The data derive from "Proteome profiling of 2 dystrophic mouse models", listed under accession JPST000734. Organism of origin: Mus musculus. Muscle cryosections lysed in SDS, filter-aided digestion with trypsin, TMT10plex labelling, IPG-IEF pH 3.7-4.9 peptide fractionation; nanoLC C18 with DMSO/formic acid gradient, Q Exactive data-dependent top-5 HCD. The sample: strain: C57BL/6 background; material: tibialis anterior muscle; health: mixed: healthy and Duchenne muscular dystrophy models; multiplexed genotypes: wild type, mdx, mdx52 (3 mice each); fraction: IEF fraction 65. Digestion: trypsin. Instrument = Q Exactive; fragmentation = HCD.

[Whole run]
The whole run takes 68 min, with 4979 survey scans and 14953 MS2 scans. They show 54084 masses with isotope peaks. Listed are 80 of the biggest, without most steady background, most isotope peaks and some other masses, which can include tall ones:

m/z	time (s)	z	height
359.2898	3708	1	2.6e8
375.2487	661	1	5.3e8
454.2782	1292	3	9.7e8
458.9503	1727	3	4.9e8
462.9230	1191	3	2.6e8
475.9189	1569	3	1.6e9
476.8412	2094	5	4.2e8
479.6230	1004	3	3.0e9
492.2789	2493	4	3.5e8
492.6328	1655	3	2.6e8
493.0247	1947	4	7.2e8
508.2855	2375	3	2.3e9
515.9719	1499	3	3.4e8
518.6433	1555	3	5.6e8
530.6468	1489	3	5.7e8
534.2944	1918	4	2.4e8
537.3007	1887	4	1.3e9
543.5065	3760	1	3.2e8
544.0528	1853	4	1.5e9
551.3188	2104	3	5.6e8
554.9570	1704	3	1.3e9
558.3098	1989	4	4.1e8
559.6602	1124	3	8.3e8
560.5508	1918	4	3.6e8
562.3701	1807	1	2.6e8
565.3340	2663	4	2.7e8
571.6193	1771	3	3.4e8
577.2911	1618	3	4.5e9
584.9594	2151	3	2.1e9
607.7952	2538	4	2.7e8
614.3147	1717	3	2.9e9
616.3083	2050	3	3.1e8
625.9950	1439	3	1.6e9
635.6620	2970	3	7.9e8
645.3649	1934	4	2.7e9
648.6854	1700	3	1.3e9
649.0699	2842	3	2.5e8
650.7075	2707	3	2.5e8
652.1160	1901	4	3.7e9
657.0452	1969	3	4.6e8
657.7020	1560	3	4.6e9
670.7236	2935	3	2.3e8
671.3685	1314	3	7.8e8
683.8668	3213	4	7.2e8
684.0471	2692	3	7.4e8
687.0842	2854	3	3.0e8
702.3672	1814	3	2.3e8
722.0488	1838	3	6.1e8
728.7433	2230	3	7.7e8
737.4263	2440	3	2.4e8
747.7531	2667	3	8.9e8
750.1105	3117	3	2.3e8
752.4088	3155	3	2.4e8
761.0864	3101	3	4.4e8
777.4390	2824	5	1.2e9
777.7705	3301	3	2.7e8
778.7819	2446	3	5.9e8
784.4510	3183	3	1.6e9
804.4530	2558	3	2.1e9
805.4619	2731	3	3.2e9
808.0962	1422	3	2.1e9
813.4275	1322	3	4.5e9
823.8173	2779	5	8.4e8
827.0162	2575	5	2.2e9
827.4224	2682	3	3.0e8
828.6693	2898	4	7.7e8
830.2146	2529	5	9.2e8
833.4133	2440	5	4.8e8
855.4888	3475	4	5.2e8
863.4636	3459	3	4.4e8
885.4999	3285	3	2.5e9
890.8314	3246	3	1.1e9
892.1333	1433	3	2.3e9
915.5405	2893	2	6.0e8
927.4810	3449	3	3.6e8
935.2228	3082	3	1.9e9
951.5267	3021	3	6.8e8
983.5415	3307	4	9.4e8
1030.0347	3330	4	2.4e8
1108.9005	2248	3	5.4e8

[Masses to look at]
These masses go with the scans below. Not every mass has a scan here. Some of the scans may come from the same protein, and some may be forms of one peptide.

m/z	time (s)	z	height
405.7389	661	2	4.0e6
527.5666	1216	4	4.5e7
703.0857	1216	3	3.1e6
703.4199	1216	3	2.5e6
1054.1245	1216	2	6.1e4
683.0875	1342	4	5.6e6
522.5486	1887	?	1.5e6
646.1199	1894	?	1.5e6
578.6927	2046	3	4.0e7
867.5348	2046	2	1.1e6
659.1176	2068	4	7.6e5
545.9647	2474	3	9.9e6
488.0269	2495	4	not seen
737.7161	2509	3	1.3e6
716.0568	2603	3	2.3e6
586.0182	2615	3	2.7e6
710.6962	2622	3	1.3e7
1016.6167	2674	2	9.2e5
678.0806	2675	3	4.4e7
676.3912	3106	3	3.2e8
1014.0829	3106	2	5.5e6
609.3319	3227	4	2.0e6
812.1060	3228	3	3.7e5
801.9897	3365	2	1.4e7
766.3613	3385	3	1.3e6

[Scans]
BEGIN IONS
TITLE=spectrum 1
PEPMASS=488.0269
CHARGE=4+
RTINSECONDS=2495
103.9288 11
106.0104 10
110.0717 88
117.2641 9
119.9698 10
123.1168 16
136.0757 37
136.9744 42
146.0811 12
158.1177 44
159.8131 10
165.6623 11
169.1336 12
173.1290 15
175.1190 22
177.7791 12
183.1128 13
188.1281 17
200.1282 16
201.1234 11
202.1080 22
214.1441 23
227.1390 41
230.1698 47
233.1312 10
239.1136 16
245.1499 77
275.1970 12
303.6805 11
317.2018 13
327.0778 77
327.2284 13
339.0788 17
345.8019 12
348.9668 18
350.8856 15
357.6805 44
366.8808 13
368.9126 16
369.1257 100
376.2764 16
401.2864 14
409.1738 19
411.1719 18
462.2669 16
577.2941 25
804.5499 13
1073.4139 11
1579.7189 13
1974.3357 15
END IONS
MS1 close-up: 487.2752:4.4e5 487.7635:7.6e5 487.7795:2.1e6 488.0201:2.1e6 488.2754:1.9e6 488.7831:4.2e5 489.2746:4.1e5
Annotated peaks: no assignments
Rank 1: none found

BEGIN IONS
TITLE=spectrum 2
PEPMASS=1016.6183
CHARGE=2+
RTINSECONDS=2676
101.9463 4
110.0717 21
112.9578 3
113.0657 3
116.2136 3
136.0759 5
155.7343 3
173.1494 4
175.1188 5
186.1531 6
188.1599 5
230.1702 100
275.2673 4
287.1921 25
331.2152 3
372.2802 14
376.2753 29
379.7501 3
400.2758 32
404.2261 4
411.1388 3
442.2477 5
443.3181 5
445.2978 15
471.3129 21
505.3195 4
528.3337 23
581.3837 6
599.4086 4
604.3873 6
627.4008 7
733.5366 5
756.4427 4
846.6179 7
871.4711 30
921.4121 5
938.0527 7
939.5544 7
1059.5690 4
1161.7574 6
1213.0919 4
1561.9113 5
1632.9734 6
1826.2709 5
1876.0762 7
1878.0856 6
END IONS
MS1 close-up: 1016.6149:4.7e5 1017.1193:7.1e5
Annotated peaks: 376.2753 (y(1) +K(+229.16)) | 733.5366 (y(2) +K(+229.16)) | 846.6179 (y(3) +L) | 1161.7574 (y(6) +VSE) | 581.3837 (y(6)++) | 1561.9113 (y(10)) | 287.1921 (b(1) +(+229.16)-G) | 400.2758 (b(2) +L) | 471.3129 (b(3) +A) | 528.3337 (b(4) +G) | 627.4008 (b(5) +V) | 756.4427 (b(6) +E) | 871.4711 (b(7) +N(+0.98)) | 372.2802 (a(2)) | 443.3181 (a(3)) | 599.4086 (a(5)) | 230.1702 (whole tag)
Rank 1: (+229.16)-GLAGVEN(+0.98)VSELK(+229.16)K(+229.16) (near certain)
Source protein: Glycogen phosphorylase, muscle form (Pygm, Q9WUB3)

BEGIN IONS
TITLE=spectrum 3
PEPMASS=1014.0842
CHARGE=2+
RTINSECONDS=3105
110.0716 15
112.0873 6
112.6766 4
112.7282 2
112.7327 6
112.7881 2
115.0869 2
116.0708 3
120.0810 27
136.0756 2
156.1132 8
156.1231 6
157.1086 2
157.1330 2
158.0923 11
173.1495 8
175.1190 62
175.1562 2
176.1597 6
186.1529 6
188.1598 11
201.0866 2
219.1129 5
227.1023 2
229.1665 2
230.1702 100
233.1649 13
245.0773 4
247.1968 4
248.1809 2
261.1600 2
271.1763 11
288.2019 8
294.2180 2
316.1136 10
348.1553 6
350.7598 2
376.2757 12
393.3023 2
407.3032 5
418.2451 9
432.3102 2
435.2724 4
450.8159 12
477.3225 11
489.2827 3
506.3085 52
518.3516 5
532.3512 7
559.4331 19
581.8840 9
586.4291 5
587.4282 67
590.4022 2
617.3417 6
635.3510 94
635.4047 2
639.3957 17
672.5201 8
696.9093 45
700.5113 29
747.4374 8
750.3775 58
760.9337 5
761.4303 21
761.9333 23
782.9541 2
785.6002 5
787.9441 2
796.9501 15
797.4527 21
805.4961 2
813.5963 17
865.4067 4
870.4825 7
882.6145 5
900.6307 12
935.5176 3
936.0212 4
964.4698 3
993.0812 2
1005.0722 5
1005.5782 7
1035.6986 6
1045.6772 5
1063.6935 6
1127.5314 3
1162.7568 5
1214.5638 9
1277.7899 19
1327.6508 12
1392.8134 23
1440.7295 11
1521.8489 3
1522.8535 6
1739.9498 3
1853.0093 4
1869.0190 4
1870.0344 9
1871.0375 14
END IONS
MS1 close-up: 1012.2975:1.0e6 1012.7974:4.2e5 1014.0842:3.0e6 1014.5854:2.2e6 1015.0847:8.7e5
Annotated peaks: 175.1190 (y(1) +R) | 288.2019 (y(2) +I) | 435.2724 (y(3) +F) | 506.3085 (y(4) +A) | 635.3510 (y(5) +E) | 750.3775 (y(6) +D) | 865.4067 (y(7) +D) | 964.4698 (y(8) +V) | 1127.5314 (y(9) +Y) | 1214.5638 (y(10) +S) | 1327.6508 (y(11) +L) | 1440.7295 (y(12) +L) | 587.4282 (b(1) +(+229.16)-K(+229.16)) | 700.5113 (b(2) +L) | 813.5963 (b(3) +L) | 900.6307 (b(4) +S) | 1063.6935 (b(5) +Y) | 1162.7568 (b(6) +V) | 581.8840 (b(6)++) | 1277.7899 (b(7) +D) | 639.3957 (b(7)++) | 1392.8134 (b(8) +D) | 696.9093 (b(8)++) | 1521.8489 (b(9) +E) | 761.4303 (b(9)++) | 796.9501 (b(10)++ +A) | 1739.9498 (b(11) +F) | 870.4825 (b(11)++) | 157.1086 (y(1)-H2O) | 158.0923 (y(1)-NH3) | 271.1763 (y(2)-NH3) | 418.2451 (y(3)-NH3) | 489.2827 (y(4)-NH3) | 617.3417 (y(5)-H2O) | 882.6145 (b(4)-H2O) | 1045.6772 (b(5)-H2O) | 787.9441 (b(10)-H2O++) | 559.4331 (a(1)) | 672.5201 (a(2)) | 785.6002 (a(3)) | 1035.6986 (a(5)) | 1005.0722 (precursor-H2O++) | 1005.5782 (precursor-NH3++) | 201.0866 (internal EA) | 219.1129 (internal AF) | 233.1649 (internal FI-CO) | 245.0773 (internal DE) | 261.1600 (internal FI) | 316.1136 (internal DEA) | 348.1553 (internal EAF) | 112.0873 (immonium R-NH3) | 120.0810 (immonium F) | 136.0756 (immonium Y) | 230.1702 (whole tag) | 761.9333 (b(9)++ isotope) | 797.4527 (b(10)++ isotope)
Rank 1: (+229.16)-K(+229.16)LLSYVDDEAFIR (near certain)
Source protein: Glycogen phosphorylase, muscle form (Pygm, Q9WUB3)

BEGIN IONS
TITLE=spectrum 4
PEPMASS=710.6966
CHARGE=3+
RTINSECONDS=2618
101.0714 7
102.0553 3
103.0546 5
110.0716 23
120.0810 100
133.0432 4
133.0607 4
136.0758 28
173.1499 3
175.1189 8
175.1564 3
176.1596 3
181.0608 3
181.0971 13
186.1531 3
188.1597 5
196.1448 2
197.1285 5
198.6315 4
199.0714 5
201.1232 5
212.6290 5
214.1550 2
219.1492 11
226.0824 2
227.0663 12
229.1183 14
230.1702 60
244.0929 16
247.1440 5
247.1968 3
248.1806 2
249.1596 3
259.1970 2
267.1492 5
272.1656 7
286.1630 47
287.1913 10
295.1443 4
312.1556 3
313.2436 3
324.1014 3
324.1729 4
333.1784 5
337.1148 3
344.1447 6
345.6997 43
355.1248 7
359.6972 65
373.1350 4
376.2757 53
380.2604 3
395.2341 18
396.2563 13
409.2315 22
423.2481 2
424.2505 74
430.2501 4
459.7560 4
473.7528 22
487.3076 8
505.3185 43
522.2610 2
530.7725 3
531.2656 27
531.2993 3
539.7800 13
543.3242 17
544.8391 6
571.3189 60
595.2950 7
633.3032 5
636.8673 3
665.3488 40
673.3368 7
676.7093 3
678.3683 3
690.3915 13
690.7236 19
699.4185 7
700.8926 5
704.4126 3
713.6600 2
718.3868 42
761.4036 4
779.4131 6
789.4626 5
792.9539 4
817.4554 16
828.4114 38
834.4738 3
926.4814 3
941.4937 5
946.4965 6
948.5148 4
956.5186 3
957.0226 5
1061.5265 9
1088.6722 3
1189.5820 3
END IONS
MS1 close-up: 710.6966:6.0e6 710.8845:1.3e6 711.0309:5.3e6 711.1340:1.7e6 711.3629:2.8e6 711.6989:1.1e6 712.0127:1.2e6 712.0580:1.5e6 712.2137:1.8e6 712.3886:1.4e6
Annotated peaks: 376.2757 (y(1) +K(+229.16)) | 505.3185 (y(2) +E) | 665.3488 (y(3) +C(+57.02)) | 333.1784 (y(3)++) | 828.4114 (y(4) +Y) | 941.4937 (y(5) +I) | 287.1913 (b(1) +(+229.16)-G) | 424.2505 (b(2) +H) | 212.6290 (b(2)++) | 571.3189 (b(3) +F) | 286.1630 (b(3)++) | 718.3868 (b(4) +F) | 359.6972 (b(4)++) | 817.4554 (b(5) +V) | 409.2315 (b(5)++) | 946.4965 (b(6) +E) | 473.7528 (b(6)++) | 1061.5265 (b(7) +D) | 531.2656 (b(7)++) | 1189.5820 (b(8) +Q) | 595.2950 (b(8)++) | 487.3076 (y(2)-H2O) | 324.1729 (y(3)-H2O++) | 522.2610 (b(7)-H2O++) | 259.1970 (a(1)) | 396.2563 (a(2)) | 543.3242 (a(3)) | 690.3915 (a(4)) | 789.4626 (a(5)) | 201.1232 (internal VE-CO) | 219.1492 (internal FV-CO) | 229.1183 (internal VE) | 244.0929 (internal DQ) | 247.1440 (internal FV) | 267.1492 (internal FF-CO) | 295.1443 (internal FF) | 324.1014 (internal YC(+57.02)) | 344.1447 (internal VED) | 355.1248 (internal EDQ-H2O) | 373.1350 (internal EDQ) | 101.0714 (immonium Q) | 102.0553 (immonium E) | 110.0716 (immonium H) | 120.0810 (immonium F) | 133.0432 (immonium C(cam)) | 136.0758 (immonium Y) | 230.1702 (whole tag)
Rank 1: (+229.16)-GHFFVEDQIYC(+57.02)EK(+229.16) (near certain)
Source protein: PDZ and LIM domain protein 1 (Pdlim1, O70400)

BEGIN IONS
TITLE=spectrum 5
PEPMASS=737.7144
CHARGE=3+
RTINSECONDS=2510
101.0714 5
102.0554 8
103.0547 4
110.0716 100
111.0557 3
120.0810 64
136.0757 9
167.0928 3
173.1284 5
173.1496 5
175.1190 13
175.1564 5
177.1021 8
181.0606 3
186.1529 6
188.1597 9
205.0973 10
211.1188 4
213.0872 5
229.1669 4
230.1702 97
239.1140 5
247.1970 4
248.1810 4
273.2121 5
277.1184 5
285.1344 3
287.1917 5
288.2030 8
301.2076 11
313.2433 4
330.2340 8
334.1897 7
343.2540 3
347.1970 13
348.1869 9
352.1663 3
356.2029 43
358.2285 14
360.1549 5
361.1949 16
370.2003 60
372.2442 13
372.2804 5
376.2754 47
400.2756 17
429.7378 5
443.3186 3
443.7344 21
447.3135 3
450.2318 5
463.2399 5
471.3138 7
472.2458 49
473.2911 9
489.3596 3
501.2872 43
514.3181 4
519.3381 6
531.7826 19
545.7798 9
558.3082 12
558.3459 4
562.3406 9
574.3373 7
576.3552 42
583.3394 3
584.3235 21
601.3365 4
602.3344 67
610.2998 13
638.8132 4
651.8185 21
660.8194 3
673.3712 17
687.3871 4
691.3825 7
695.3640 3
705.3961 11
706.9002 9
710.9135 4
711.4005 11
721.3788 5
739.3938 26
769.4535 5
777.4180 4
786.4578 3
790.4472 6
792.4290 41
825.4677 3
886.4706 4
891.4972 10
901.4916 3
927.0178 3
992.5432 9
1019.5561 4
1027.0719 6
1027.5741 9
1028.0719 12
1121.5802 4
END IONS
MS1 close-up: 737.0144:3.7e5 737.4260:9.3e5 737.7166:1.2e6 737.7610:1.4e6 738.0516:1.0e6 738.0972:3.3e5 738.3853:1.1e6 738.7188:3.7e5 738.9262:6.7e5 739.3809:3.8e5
Annotated peaks: 376.2754 (y(1) +K(+229.16)) | 519.3381 (y(2) +E(+14.02)) | 576.3552 (y(3) +G) | 705.3961 (y(4) +E) | 792.4290 (y(5) +S) | 891.4972 (y(6) +V) | 992.5432 (y(7) +T) | 1121.5802 (y(8) +E) | 301.2076 (b(1) +(+229.16)-A) | 372.2442 (b(2) +A) | 501.2872 (b(3) +E) | 602.3344 (b(4) +T) | 739.3938 (b(5) +H) | 370.2003 (b(5)++) | 443.7344 (b(6)++ +F) | 472.2458 (b(7)++ +G) | 545.7798 (b(8)++ +F) | 610.2998 (b(9)++ +E) | 660.8194 (b(10)++ +T) | 558.3459 (y(3)-H2O) | 687.3871 (y(4)-H2O) | 584.3235 (b(4)-H2O) | 721.3788 (b(5)-H2O) | 361.1949 (b(5)-H2O++) | 463.2399 (b(7)-H2O++) | 651.8185 (b(10)-H2O++) | 273.2121 (a(1)) | 473.2911 (a(3)) | 574.3373 (a(4)) | 711.4005 (a(5)) | 177.1021 (internal FG-CO) | 205.0973 (internal FG) | 211.1188 (internal TH-CO) | 239.1140 (internal TH) | 277.1184 (internal FE) | 285.1344 (internal HF) | 352.1663 (internal FGF) | 102.0554 (immonium E) | 110.0716 (immonium H) | 120.0810 (immonium F) | 230.1702 (whole tag)
Rank 1: (+229.16)-AAETHFGFETVSEGE(+14.02)K(+229.16) (very likely)
Source protein: 2-methoxy-6-polyprenyl-1,4-benzoquinol methylase, mitochondrial (Coq5, Q9CXI0)

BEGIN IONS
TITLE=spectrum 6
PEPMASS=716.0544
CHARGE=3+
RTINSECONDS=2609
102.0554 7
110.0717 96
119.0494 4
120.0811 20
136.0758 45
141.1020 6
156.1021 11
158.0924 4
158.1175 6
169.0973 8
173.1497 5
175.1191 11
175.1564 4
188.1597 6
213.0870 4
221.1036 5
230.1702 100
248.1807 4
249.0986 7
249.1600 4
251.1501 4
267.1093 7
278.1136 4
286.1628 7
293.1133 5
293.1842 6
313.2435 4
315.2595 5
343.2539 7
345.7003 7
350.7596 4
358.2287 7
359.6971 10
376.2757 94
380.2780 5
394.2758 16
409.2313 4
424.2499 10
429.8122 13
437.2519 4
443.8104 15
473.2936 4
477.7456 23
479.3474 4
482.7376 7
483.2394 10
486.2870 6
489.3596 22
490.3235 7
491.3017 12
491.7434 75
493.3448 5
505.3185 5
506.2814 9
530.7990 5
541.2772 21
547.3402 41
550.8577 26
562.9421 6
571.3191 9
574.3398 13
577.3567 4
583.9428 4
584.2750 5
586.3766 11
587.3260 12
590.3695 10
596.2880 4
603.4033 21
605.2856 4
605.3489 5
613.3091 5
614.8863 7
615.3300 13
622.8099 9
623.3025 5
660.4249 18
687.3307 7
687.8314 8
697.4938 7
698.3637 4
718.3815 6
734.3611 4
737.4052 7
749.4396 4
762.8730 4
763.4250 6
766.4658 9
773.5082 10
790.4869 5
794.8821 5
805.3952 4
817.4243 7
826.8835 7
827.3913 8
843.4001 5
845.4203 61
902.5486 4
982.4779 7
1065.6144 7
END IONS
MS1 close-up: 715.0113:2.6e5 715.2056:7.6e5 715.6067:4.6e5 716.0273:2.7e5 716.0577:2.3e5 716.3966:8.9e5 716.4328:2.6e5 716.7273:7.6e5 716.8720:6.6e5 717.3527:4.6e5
Annotated peaks: 376.2757 (y(1) +K(+229.16)) | 490.3235 (y(2) +N) | 547.3402 (y(3) +G) | 660.4249 (y(4) +L) | 773.5082 (y(5) +L) | 902.5486 (y(6) +E) | 1065.6144 (y(7) +Y) | 358.2287 (b(1) +(+229.16)-Q) | 486.2870 (b(2) +Q) | 615.3300 (b(3) +E) | 845.4203 (b(5) +TE) | 982.4779 (b(6) +H) | 491.7434 (b(6)++) | 541.2772 (b(7)++ +V) | 622.8099 (b(8)++ +Y) | 687.3307 (b(9)++ +E) | 473.2936 (y(2)-NH3) | 698.3637 (b(4)-H2O) | 482.7376 (b(6)-H2O++) | 817.4243 (a(5)) | 249.0986 (internal EH-H2O) | 267.1093 (internal EH) | 293.1133 (internal YE) | 102.0554 (immonium E) | 110.0717 (immonium H) | 136.0758 (immonium Y) | 230.1702 (whole tag) | 687.8314 (b(9)++ isotope)
Rank 1: (+229.16)-QQETEHVYELLGNK(+229.16) (near certain)
Source protein: Myomegalin (Pde4dip, Q80YT7)

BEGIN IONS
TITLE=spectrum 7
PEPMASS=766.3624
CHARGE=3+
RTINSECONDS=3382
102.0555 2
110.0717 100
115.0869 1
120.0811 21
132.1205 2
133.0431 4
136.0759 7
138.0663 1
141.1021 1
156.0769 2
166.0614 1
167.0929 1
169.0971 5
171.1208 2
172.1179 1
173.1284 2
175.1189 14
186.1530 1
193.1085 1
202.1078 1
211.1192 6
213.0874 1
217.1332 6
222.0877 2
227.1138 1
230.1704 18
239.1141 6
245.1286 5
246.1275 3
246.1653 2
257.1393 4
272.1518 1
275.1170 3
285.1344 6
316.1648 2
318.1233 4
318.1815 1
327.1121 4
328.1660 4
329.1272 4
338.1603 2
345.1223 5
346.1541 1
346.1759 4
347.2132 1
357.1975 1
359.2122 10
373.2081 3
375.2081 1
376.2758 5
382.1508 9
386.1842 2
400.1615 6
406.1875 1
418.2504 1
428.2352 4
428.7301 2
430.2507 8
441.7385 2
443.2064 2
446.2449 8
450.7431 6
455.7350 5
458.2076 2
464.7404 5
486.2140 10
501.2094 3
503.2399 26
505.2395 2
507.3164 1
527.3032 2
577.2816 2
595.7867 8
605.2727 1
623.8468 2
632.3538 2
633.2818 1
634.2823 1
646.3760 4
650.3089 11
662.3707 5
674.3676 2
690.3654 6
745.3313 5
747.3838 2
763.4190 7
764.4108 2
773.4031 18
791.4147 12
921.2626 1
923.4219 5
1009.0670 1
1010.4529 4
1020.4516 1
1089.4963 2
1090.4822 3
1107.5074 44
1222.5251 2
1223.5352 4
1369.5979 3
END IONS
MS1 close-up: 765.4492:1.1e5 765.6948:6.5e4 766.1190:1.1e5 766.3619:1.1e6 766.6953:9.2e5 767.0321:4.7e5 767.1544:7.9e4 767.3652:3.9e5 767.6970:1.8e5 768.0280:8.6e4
Annotated peaks: 175.1189 (y(1) +R) | 406.1875 (y(3) +AC(+57.02)) | 503.2399 (y(4) +P) | 650.3089 (y(5) +F) | 923.4219 (y(7) +C(+57.02)L) | 1010.4529 (y(8) +S) | 1107.5074 (y(9) +P) | 1222.5251 (y(10) +D) | 1369.5979 (y(11) +F) | 359.2122 (b(1) +(+229.16)-E) | 430.2507 (b(2) +A) | 690.3654 (b(4) +P(+15.99)F) | 791.4147 (b(5) +T) | 464.7404 (b(6)++ +H) | 595.7867 (b(8)++ +FD) | 318.1233 (y(2)-NH3) | 486.2140 (y(4)-NH3) | 633.2818 (y(5)-NH3) | 1089.4963 (y(9)-H2O) | 1090.4822 (y(9)-NH3) | 773.4031 (b(5)-H2O) | 455.7350 (b(6)-H2O++) | 662.3707 (a(4)) | 763.4190 (a(5)) | 141.1021 (internal PA-CO) | 169.0971 (internal PA) | 211.1192 (internal TH-CO) | 213.0874 (internal DP) | 217.1332 (internal FP-CO) | 239.1141 (internal TH) | 245.1286 (internal FP) | 257.1393 (internal HF-CO) | 285.1344 (internal HF) | 316.1648 (internal FPA) | 327.1121 (internal PSC(+57.02)-H2O) | 329.1272 (internal PAC(+57.02)) | 345.1223 (internal PSC(+57.02)) | 386.1842 (internal FTH) | 400.1615 (internal HFD) | 458.2076 (internal PSC(+57.02)L) | 501.2094 (internal THFD) | 605.2727 (internal PSC(+57.02)LF) | 102.0555 (immonium E) | 110.0717 (immonium H) | 120.0811 (immonium F) | 133.0431 (immonium C(cam)) | 230.1704 (whole tag)
Rank 1: (+229.16)-EAP(+15.99)FTHFDPSC(+57.02)LFPAC(+57.02)R (toss-up)
Source protein: Carbonic anhydrase 3 (Ca3, P16015), if the peptide is right

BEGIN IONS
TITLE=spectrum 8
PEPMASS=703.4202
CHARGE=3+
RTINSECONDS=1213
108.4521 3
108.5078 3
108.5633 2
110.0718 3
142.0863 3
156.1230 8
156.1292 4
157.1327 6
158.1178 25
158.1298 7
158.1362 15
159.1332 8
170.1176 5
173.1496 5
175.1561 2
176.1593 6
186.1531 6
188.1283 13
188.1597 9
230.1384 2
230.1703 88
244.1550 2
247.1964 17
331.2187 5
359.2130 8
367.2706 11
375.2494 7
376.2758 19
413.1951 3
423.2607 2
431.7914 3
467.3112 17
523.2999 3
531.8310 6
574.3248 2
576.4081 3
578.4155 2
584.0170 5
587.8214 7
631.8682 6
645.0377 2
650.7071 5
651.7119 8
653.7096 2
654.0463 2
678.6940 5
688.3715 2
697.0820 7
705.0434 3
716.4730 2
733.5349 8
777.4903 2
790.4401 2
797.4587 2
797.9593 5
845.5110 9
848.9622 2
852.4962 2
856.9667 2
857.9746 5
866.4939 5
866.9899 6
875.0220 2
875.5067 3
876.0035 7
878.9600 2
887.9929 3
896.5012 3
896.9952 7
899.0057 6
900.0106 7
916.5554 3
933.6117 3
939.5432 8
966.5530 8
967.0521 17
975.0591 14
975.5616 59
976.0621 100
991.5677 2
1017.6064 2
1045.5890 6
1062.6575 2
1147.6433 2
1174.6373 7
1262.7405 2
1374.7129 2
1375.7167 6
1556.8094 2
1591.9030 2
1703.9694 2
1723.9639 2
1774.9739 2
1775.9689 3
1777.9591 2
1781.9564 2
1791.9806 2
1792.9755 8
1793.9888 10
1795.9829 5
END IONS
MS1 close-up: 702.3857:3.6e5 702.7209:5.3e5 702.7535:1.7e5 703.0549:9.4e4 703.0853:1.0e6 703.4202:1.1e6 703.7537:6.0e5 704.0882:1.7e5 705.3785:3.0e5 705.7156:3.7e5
Annotated peaks: 376.2758 (y(1) +K(+229.16)) | 733.5349 (y(2) +K(+229.16)) | 367.2706 (y(2)++) | 431.7914 (y(3)++ +E) | 933.6117 (y(4) +A) | 467.3112 (y(4)++) | 1062.6575 (y(5) +E) | 531.8310 (y(5)++) | 1262.7405 (y(7) +AE) | 631.8682 (y(7)++) | 875.0220 (y(9)++ +K(+229.16)E) | 359.2130 (b(1) +(+229.16)-E) | 716.4730 (b(2) +K(+229.16)) | 845.5110 (b(3) +E) | 423.2607 (b(3)++) | 916.5554 (b(4) +A) | 1045.5890 (b(5) +E) | 523.2999 (b(5)++) | 1174.6373 (b(6) +E) | 587.8214 (b(6)++) | 1374.7129 (b(8) +AE) | 866.4939 (b(9)++ +K(+229.16)) | 857.9746 (b(9)-NH3++) | 331.2187 (a(1)) | 697.0820 (precursor-H2O+++) | 230.1703 (whole tag) | 866.9899 (b(9)++ isotope) | 1375.7167 (b(8) isotope)
Rank 1: (+229.16)-EK(+229.16)EAEEAEK(+229.16)K(+229.16) picked at isotope +1 (near certain)
Source protein: RWD domain-containing protein 1 (Rwdd1, Q9CQK7)

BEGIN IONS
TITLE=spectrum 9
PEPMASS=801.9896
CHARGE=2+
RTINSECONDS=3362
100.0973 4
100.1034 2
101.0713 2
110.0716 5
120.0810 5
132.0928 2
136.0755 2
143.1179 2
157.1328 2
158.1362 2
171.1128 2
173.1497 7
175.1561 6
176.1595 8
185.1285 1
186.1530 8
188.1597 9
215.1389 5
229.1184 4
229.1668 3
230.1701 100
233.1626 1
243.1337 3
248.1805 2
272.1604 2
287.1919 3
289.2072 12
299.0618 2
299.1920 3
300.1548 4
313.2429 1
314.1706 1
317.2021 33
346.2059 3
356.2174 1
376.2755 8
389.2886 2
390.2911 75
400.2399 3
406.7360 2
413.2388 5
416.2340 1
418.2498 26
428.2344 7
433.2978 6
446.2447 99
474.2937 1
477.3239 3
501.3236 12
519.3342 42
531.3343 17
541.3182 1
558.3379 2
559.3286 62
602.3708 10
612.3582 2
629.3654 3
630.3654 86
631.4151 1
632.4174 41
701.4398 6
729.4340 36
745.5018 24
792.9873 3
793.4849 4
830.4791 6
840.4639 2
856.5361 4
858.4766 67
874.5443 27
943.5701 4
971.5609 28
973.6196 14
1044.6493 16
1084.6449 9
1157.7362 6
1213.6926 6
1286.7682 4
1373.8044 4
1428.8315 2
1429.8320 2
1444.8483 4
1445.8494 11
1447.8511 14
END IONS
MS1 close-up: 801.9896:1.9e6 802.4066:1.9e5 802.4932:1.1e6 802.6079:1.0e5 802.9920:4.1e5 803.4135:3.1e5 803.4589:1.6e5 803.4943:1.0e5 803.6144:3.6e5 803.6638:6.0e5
Annotated peaks: 376.2755 (y(1) +K(+229.16)) | 519.3342 (y(2) +E(+14.02)) | 632.4174 (y(3) +L) | 745.5018 (y(4) +I) | 874.5443 (y(5) +E) | 973.6196 (y(6) +V) | 1044.6493 (y(7) +A) | 1157.7362 (y(8) +L) | 1286.7682 (y(9) +E) | 317.2021 (b(1) +(+229.16)-S) | 446.2447 (b(2) +E) | 559.3286 (b(3) +L) | 630.3654 (b(4) +A) | 729.4340 (b(5) +V) | 858.4766 (b(6) +E) | 971.5609 (b(7) +I) | 1084.6449 (b(8) +L) | 501.3236 (y(2)-H2O) | 856.5361 (y(5)-H2O) | 428.2344 (b(2)-H2O) | 541.3182 (b(3)-H2O) | 612.3582 (b(4)-H2O) | 840.4639 (b(6)-H2O) | 289.2072 (a(1)) | 418.2498 (a(2)) | 531.3343 (a(3)) | 602.3708 (a(4)) | 701.4398 (a(5)) | 830.4791 (a(6)) | 943.5701 (a(7)) | 792.9873 (precursor-H2O++) | 143.1179 (internal AV-CO) | 157.1328 (internal LA-CO) | 171.1128 (internal AV) | 185.1285 (internal LA) | 215.1389 (internal EL-CO) | 229.1184 (internal VE) | 243.1337 (internal EL) | 300.1548 (internal AVE) | 314.1706 (internal ELA) | 356.2174 (internal EIL) | 413.2388 (internal ELAV) | 230.1701 (whole tag) | 793.4849 (precursor-H2O++ isotope)
Rank 1: (+229.16)-SELAVEILE(+14.02)K(+229.16) (very likely)
Source protein: Myomesin-1 (Myom1, Q62234)

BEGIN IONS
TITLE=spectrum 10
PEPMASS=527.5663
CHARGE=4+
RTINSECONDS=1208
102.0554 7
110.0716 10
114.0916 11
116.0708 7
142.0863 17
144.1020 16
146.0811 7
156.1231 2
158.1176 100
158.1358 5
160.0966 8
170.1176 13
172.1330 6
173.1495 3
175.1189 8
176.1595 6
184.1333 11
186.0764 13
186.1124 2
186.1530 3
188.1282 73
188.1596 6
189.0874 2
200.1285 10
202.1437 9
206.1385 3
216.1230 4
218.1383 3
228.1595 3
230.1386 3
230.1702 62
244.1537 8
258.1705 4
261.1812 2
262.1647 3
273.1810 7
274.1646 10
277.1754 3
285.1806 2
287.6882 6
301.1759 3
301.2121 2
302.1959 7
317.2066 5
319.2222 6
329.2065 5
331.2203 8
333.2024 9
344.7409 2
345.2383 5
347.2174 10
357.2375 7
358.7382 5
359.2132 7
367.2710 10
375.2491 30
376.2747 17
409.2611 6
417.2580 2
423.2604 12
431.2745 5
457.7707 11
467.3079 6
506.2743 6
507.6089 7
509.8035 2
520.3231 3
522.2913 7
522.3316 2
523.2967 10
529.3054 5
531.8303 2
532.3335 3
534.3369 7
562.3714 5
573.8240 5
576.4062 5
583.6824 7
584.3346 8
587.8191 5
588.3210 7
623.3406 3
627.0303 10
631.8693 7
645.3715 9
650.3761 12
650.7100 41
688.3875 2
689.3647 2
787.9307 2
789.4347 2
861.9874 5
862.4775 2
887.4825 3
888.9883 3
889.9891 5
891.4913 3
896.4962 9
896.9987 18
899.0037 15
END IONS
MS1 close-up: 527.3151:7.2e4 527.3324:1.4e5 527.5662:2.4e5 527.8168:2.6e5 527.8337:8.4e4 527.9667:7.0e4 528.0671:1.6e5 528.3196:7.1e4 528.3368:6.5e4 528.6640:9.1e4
Annotated peaks: 376.2747 (y(1) +K(+229.16)) | 367.2710 (y(2)++ +K(+229.16)) | 467.3079 (y(4)++ +AE) | 531.8303 (y(5)++ +E) | 631.8693 (y(7)++ +AE) | 583.6824 (y(9)+++ +K(+229.16)E) | 359.2132 (b(1) +(+229.16)-E) | 358.7382 (b(2)++ +K(+229.16)) | 423.2604 (b(3)++ +E) | 523.2967 (b(5)++ +AE) | 587.8191 (b(6)++ +E) | 623.3406 (b(7)++ +A) | 331.2203 (a(1)) | 102.0554 (immonium E) | 230.1702 (whole tag) | 532.3335 (y(5)++ isotope) | 588.3210 (b(6)++ isotope)
Rank 1: (+229.16)-EK(+229.16)EAEEAEK(+229.16)K(+229.16) (very likely)
Source protein: RWD domain-containing protein 1 (Rwdd1, Q9CQK7)

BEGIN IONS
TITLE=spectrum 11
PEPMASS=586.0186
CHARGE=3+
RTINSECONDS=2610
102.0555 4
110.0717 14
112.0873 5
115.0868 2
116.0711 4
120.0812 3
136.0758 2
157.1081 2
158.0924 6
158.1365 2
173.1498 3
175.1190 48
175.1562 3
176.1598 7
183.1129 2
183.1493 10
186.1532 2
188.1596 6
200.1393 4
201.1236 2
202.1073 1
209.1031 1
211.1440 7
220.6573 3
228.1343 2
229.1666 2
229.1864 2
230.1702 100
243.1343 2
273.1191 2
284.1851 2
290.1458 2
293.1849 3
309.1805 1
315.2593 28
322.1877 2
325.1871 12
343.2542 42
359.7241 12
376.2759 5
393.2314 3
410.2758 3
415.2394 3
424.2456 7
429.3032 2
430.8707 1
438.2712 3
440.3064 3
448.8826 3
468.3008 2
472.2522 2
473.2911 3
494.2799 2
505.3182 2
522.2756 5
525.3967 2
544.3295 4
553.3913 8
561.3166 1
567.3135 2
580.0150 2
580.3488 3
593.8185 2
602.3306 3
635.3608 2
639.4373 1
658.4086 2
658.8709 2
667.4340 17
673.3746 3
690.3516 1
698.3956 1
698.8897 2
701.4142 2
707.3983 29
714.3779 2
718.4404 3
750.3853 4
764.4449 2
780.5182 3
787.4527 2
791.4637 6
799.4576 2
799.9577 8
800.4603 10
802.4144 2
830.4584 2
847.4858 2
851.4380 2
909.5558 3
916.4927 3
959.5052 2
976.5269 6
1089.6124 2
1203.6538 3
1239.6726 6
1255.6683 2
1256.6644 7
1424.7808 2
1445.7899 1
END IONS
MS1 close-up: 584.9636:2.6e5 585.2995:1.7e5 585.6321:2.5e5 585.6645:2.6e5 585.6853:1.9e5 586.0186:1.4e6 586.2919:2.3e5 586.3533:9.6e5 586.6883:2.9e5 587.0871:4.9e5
Annotated peaks: 175.1190 (y(1) +R) | 290.1458 (y(2) +D) | 718.4404 (y(4) +AK(+229.16)) | 359.7241 (y(4)++) | 847.4858 (y(5) +E) | 424.2456 (y(5)++) | 976.5269 (y(6) +E) | 1089.6124 (y(7) +I) | 1203.6538 (y(8) +N) | 602.3306 (y(8)++) | 658.8709 (y(9)++ +L) | 707.3983 (y(10)++ +P) | 343.2542 (b(1) +(+229.16)-L) | 440.3064 (b(2) +P) | 553.3913 (b(3) +L) | 667.4340 (b(4) +N) | 780.5182 (b(5) +I) | 909.5558 (b(6) +E) | 791.4637 (b(10)++) | 157.1081 (y(1)-H2O) | 158.0924 (y(1)-NH3) | 273.1191 (y(2)-NH3) | 701.4142 (y(4)-NH3) | 830.4584 (y(5)-NH3) | 415.2394 (y(5)-H2O++) | 959.5052 (y(6)-NH3) | 593.8185 (y(8)-NH3++) | 698.3956 (y(10)-H2O++) | 698.8897 (y(10)-NH3++) | 315.2593 (a(1)) | 525.3967 (a(3)) | 639.4373 (a(4)) | 580.0150 (precursor-H2O+++) | 183.1493 (internal PL-CO) | 200.1393 (internal LN-CO) | 211.1440 (internal PL) | 228.1343 (internal LN) | 243.1343 (internal IE) | 325.1871 (internal PLN) | 429.3032 (internal AK(+229.16)) | 438.2712 (internal PLNI) | 473.2911 (internal K(+229.16)D) | 544.3295 (internal AK(+229.16)D) | 567.3135 (internal PLNIE) | 673.3746 (internal EAK(+229.16)D) | 102.0555 (immonium E) | 112.0873 (immonium R-NH3) | 230.1702 (whole tag) | 580.3488 (precursor-H2O+++ isotope)
Rank 1: (+229.16)-LPLNIEEAK(+229.16)DR (near certain)
Source protein: Apoptotic protease-activating factor 1 (Apaf1, O88879)

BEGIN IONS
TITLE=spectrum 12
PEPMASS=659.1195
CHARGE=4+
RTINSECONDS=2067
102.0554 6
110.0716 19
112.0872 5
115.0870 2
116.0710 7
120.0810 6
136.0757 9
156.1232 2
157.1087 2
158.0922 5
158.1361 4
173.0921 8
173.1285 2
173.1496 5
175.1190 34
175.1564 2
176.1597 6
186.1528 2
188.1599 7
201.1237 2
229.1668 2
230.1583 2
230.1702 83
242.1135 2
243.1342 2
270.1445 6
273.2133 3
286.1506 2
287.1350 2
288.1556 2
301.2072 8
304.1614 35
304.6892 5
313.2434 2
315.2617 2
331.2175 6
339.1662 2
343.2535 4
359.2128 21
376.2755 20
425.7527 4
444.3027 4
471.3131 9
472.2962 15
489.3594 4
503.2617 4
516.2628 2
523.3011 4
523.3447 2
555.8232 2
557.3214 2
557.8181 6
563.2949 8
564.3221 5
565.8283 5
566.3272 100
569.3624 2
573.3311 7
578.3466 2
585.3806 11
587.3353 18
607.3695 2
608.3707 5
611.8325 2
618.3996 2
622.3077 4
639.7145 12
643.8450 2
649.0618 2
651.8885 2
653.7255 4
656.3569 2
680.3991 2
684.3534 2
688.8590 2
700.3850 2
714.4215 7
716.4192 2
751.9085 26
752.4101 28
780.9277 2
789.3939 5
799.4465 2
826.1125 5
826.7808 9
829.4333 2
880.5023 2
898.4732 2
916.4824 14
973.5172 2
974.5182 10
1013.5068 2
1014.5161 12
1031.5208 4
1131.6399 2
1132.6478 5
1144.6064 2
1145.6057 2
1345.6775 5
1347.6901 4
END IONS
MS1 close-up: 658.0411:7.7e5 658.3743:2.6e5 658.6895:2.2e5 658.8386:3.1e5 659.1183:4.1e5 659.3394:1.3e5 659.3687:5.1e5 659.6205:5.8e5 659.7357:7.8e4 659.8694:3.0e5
Annotated peaks: 175.1190 (y(1) +R) | 563.2949 (y(5)) | 1131.6399 (y(8) +PNK(+229.16)) | 566.3272 (y(8)++) | 573.3311 (y(12)+++) | 359.2128 (b(1) +(+229.16)-E) | 472.2962 (b(2) +I) | 585.3806 (b(3) +L) | 714.4215 (b(4) +E) | 916.4824 (b(6) +SD) | 751.9085 (b(10)++) | 157.1087 (y(1)-H2O) | 158.0922 (y(1)-NH3) | 557.3214 (y(8)-H2O++) | 557.8181 (y(8)-NH3++) | 898.4732 (b(6)-H2O) | 331.2175 (a(1)) | 444.3027 (a(2)) | 242.1135 (internal PSG) | 243.1342 (internal LE) | 569.3624 (internal PNK(+229.16)) | 587.3353 (internal DGK(+229.16)G) | 102.0554 (immonium E) | 112.0872 (immonium R-NH3) | 120.0810 (immonium F) | 230.1702 (whole tag) | 752.4101 (b(10)++ isotope)
Rank 1: (+229.16)-EILESDGK(+229.16)GDPNK(+229.16)PSGFR (near certain)
Source protein: PDZ and LIM domain protein 1 (Pdlim1, O70400)

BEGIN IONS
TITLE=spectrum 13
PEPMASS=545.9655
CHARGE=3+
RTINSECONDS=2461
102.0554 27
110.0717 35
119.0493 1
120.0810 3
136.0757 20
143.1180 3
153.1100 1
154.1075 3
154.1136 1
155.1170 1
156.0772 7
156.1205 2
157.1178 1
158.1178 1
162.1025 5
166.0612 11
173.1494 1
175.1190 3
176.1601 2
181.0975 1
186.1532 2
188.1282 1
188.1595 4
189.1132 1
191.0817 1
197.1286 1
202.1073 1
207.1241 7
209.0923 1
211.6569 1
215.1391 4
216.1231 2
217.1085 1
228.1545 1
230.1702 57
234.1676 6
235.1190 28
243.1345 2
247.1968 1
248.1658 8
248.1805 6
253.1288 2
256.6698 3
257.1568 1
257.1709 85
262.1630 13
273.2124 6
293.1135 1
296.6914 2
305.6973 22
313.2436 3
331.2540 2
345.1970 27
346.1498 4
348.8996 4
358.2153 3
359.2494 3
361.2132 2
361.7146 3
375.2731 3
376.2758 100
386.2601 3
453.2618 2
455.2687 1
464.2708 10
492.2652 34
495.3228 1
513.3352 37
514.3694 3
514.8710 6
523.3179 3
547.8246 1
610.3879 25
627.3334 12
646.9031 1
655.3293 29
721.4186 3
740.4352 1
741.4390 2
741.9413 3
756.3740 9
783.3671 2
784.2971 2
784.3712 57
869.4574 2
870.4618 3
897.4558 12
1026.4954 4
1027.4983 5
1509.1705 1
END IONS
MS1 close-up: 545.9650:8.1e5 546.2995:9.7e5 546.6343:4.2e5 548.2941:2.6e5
Annotated peaks: 376.2758 (y(1) +K(+229.16)) | 513.3352 (y(2) +H) | 257.1709 (y(2)++) | 610.3879 (y(3) +P) | 305.6973 (y(3)++) | 345.1970 (b(1) +(+229.16)-D) | 492.2652 (b(2) +F) | 655.3293 (b(3) +Y) | 784.3712 (b(4) +E) | 897.4558 (b(5) +L) | 1026.4954 (b(6) +E) | 359.2494 (y(1)-NH3) | 495.3228 (y(2)-H2O) | 721.4186 (y(4)-H2O) | 361.2132 (y(4)-H2O++) | 464.2708 (a(2)) | 627.3334 (a(3)) | 756.3740 (a(4)) | 869.4574 (a(5)) | 207.1241 (internal PH-CO) | 215.1391 (internal EL-CO) | 235.1190 (internal PH) | 243.1345 (internal EL) | 293.1135 (internal YE) | 102.0554 (immonium E) | 110.0717 (immonium H) | 120.0810 (immonium F) | 136.0757 (immonium Y) | 230.1702 (whole tag) | 1027.4983 (b(6) isotope)
Rank 1: (+229.16)-DFYELEPHK(+229.16) (near certain)
Source protein: Glycogen phosphorylase, muscle form (Pygm, Q9WUB3)

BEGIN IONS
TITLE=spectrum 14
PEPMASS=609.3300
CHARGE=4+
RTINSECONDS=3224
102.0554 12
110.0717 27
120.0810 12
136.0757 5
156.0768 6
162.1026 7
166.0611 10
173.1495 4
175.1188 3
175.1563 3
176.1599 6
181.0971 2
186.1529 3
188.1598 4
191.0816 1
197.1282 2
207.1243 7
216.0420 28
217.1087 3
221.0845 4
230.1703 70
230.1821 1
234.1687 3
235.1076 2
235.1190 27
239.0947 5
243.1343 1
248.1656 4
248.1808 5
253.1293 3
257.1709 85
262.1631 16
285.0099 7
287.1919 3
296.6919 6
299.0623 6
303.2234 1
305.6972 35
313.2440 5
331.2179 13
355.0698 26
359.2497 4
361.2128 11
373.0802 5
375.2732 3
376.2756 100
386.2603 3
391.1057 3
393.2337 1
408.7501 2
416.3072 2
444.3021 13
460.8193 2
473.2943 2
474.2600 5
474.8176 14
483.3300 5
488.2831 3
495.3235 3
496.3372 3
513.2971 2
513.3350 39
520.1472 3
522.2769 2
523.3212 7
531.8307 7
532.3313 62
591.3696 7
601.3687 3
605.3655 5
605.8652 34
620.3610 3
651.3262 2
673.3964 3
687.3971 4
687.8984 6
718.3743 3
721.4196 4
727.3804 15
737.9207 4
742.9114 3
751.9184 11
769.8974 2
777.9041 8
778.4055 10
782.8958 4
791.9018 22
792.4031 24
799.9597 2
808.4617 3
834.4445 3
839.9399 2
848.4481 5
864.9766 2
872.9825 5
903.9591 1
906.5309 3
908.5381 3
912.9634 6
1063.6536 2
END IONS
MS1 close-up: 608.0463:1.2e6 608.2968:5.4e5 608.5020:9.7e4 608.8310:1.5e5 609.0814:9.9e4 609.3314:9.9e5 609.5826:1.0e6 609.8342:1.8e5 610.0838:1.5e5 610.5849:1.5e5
Relative to scan 13, the neutral mass is about 798.42 Da heavier. Shared peaks include scan 13's y(1), y(2), y(2)++ and y(3)++.
Annotated peaks: 376.2756 (y(1) +K(+229.16)) | 513.3350 (y(2) +H) | 257.1709 (y(2)++) | 305.6972 (y(3)++ +P) | 331.2179 (b(1) +(+229.16)-T) | 444.3021 (b(2) +I) | 591.3696 (b(3) +F) | 474.8176 (b(4)++ +K(+229.16)) | 1063.6536 (b(5) +D) | 532.3313 (b(5)++) | 605.8652 (b(6)++ +F) | 727.3804 (b(7)++ +Y(+79.97)) | 791.9018 (b(8)++ +E) | 848.4481 (b(9)++ +L) | 912.9634 (b(10)++ +E) | 359.2497 (y(1)-NH3) | 495.3235 (y(2)-H2O) | 721.4196 (y(4)-H2O) | 361.2128 (y(4)-H2O++) | 523.3212 (b(5)-H2O++) | 718.3743 (b(7)-H2O++) | 782.8958 (b(8)-H2O++) | 903.9591 (b(10)-H2O++) | 303.2234 (a(1)) | 416.3072 (a(2)) | 207.1243 (internal PH-CO) | 235.1190 (internal PH) | 243.1343 (internal EL) | 355.0698 (internal Y(+79.97)E-H2O) | 373.0802 (internal Y(+79.97)E) | 391.1057 (internal FY(+79.97)) | 473.2943 (internal K(+229.16)D) | 520.1472 (internal FY(+79.97)E) | 620.3610 (internal FK(+229.16)D) | 102.0554 (immonium E) | 110.0717 (immonium H) | 120.0810 (immonium F) | 136.0757 (immonium Y) | 216.0420 (immonium Y(ph)) | 230.1703 (whole tag) | 792.4031 (b(8)++ isotope)
Rank 1: (+229.16)-TIFK(+229.16)DFY(+79.97)ELEPHK(+229.16) (very likely)
Source protein: Glycogen phosphorylase, muscle form (Pygm, Q9WUB3)

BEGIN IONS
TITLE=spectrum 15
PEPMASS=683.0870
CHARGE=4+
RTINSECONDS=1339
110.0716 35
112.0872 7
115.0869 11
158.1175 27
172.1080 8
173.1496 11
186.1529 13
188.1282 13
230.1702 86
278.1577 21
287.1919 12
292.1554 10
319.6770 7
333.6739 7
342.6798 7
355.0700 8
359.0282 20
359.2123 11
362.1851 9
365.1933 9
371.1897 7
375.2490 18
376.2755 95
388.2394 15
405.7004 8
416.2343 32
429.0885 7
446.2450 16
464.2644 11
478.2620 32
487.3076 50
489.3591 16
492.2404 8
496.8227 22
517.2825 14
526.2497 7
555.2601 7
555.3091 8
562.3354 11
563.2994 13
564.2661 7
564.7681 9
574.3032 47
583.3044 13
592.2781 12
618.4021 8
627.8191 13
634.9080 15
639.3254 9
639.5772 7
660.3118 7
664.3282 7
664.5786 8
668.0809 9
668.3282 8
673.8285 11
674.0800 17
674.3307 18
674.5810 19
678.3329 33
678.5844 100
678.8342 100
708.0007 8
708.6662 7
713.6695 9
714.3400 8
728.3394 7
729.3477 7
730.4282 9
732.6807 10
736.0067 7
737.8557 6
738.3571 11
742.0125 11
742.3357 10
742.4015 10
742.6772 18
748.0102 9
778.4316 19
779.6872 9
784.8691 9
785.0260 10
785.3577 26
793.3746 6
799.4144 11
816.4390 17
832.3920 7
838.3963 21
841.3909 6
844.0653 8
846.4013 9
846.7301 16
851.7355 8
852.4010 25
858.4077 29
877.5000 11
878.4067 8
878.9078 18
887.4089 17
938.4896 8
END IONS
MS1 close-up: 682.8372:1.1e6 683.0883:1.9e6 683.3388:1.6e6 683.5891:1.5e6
Annotated peaks: 376.2755 (y(1) +K(+229.16)) | 489.3591 (y(2) +I) | 618.4021 (y(3) +E) | 778.4316 (y(4) +C(+57.02)) | 877.5000 (y(5) +V) | 359.2123 (b(1) +(+229.16)-E) | 446.2450 (b(2) +S) | 583.3044 (b(3) +H) | 292.1554 (b(3)++) | 342.6798 (b(4)++ +T) | 371.1897 (b(5)++ +G) | 564.2661 (b(9)++) | 785.3577 (b(20)+++) | 333.6739 (b(4)-H2O++) | 362.1851 (b(5)-H2O++) | 405.7004 (b(6)-H2O++) | 555.2601 (b(9)-H2O++) | 555.3091 (a(3)) | 678.5844 (precursor-H2O++++) | 678.8342 (precursor-NH3++++) | 110.0716 (immonium H) | 230.1702 (whole tag) | 564.7681 (b(9)++ isotope)
Rank 1: (+229.16)-ESHTGSGQNVSDGHTEVC(+57.02)EIK(+229.16) (near certain)
Source protein: Uncharacterized protein C4orf54 homolog (E0CYV9)

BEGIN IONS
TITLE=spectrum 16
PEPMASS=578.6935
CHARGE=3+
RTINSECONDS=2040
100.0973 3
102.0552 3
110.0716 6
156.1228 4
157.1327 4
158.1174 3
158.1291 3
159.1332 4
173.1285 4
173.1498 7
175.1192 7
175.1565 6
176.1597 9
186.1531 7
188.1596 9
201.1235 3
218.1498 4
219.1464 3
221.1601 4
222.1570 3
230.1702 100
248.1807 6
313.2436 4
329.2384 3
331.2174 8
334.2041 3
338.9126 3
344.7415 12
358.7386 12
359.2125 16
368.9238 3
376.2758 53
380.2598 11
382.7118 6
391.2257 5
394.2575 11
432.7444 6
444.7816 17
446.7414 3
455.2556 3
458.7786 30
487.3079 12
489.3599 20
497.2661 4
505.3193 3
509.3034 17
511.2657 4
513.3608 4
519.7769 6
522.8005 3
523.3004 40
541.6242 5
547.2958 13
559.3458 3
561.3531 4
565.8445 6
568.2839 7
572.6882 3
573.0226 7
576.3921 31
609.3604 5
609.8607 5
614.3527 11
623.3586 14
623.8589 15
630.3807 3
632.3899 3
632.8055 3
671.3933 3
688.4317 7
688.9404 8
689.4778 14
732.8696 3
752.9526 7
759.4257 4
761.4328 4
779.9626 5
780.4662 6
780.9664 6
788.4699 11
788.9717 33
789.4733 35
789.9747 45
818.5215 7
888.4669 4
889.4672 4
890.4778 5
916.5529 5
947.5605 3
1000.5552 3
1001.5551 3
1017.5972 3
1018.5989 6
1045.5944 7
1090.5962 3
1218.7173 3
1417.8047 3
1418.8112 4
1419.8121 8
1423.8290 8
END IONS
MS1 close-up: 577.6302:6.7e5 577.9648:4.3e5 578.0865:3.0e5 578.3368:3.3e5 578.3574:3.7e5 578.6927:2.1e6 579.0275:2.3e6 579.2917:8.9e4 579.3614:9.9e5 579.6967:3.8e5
Annotated peaks: 376.2758 (y(1) +K(+229.16)) | 489.3599 (y(2) +L) | 576.3921 (y(3) +S) | 689.4778 (y(4) +L) | 818.5215 (y(5) +E) | 947.5605 (y(6) +E) | 1018.5989 (y(7) +A) | 688.4317 (y(8)++ +K(+229.16)) | 359.2125 (b(1) +(+229.16)-E) | 358.7386 (b(2)++ +K(+229.16)) | 394.2575 (b(3)++ +A) | 916.5529 (b(4) +E) | 458.7786 (b(4)++) | 1045.5944 (b(5) +E) | 523.3004 (b(5)++) | 623.3586 (b(7)++ +LS) | 614.3527 (b(7)-H2O++) | 671.3933 (b(8)-NH3++) | 331.2174 (a(1)) | 1017.5972 (a(5)) | 572.6882 (precursor-H2O+++) | 573.0226 (precursor-NH3+++) | 102.0552 (immonium E) | 230.1702 (whole tag) | 623.8589 (b(7)++ isotope)
Rank 1: (+229.16)-EK(+229.16)AEELSLK(+229.16) (near certain)
Source protein: Myomesin-1 (Myom1, Q62234)

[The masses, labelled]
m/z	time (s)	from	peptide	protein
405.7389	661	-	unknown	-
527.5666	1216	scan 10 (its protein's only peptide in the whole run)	(+229.16)-EK(+229.16)EAEEAEK(+229.16)K(+229.16)	Rwdd1 (rests on one peptide)
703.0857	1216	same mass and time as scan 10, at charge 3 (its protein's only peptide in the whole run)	(+229.16)-EK(+229.16)EAEEAEK(+229.16)K(+229.16)	Rwdd1 (rests on one peptide)
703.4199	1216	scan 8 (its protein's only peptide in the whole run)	(+229.16)-EK(+229.16)EAEEAEK(+229.16)K(+229.16) picked at isotope +1	Rwdd1 (rests on one peptide)
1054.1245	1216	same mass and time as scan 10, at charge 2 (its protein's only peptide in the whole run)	(+229.16)-EK(+229.16)EAEEAEK(+229.16)K(+229.16)	Rwdd1 (rests on one peptide)
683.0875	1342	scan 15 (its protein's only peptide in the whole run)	(+229.16)-ESHTGSGQNVSDGHTEVC(+57.02)EIK(+229.16)	Uncharacterized protein C4orf54 homolog (E0CYV9) (rests on one peptide)
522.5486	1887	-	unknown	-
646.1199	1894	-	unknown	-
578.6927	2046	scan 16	(+229.16)-EK(+229.16)AEELSLK(+229.16)	Myom1
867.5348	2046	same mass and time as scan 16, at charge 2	(+229.16)-EK(+229.16)AEELSLK(+229.16)	Myom1
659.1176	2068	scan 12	(+229.16)-EILESDGK(+229.16)GDPNK(+229.16)PSGFR	Pdlim1
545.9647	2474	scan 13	(+229.16)-DFYELEPHK(+229.16)	Pygm
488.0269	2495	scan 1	unknown	-
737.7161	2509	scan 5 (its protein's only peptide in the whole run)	(+229.16)-AAETHFGFETVSEGE(+14.02)K(+229.16)	Coq5 (rests on one peptide)
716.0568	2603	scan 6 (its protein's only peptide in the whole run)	(+229.16)-QQETEHVYELLGNK(+229.16)	Pde4dip (rests on one peptide)
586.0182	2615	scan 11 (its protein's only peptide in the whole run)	(+229.16)-LPLNIEEAK(+229.16)DR	Apaf1 (rests on one peptide)
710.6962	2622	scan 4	(+229.16)-GHFFVEDQIYC(+57.02)EK(+229.16)	Pdlim1
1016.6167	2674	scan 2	(+229.16)-GLAGVEN(+0.98)VSELK(+229.16)K(+229.16)	Pygm
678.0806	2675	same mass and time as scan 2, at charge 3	(+229.16)-GLAGVEN(+0.98)VSELK(+229.16)K(+229.16)	Pygm
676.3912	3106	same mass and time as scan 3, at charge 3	(+229.16)-K(+229.16)LLSYVDDEAFIR	Pygm
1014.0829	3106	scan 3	(+229.16)-K(+229.16)LLSYVDDEAFIR	Pygm
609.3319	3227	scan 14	(+229.16)-TIFK(+229.16)DFY(+79.97)ELEPHK(+229.16)	Pygm
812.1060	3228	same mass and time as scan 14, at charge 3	(+229.16)-TIFK(+229.16)DFY(+79.97)ELEPHK(+229.16)	Pygm
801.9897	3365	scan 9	(+229.16)-SELAVEILE(+14.02)K(+229.16)	Myom1
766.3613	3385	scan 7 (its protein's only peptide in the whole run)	(+229.16)-EAP(+15.99)FTHFDPSC(+57.02)LFPAC(+57.02)R (uncertain)	Ca3, if the peptide is right (rests on one peptide)

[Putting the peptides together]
- Scans 2, 3, 13 and 14: 4 peptides of Glycogen phosphorylase, muscle form (Pygm, Q9WUB3). These scans cover residues 18-30, 467-479 and 521-533 of its 842 residues.
- Scans 4 and 12: 2 peptides of PDZ and LIM domain protein 1 (Pdlim1, O70400). These scans cover residues 219-236 and 295-307 of its 327 residues.
- Scans 9 and 16: 2 peptides of Myomesin-1 (Myom1, Q62234). These scans cover residues 228-236 and 1230-1239 of its 1667 residues.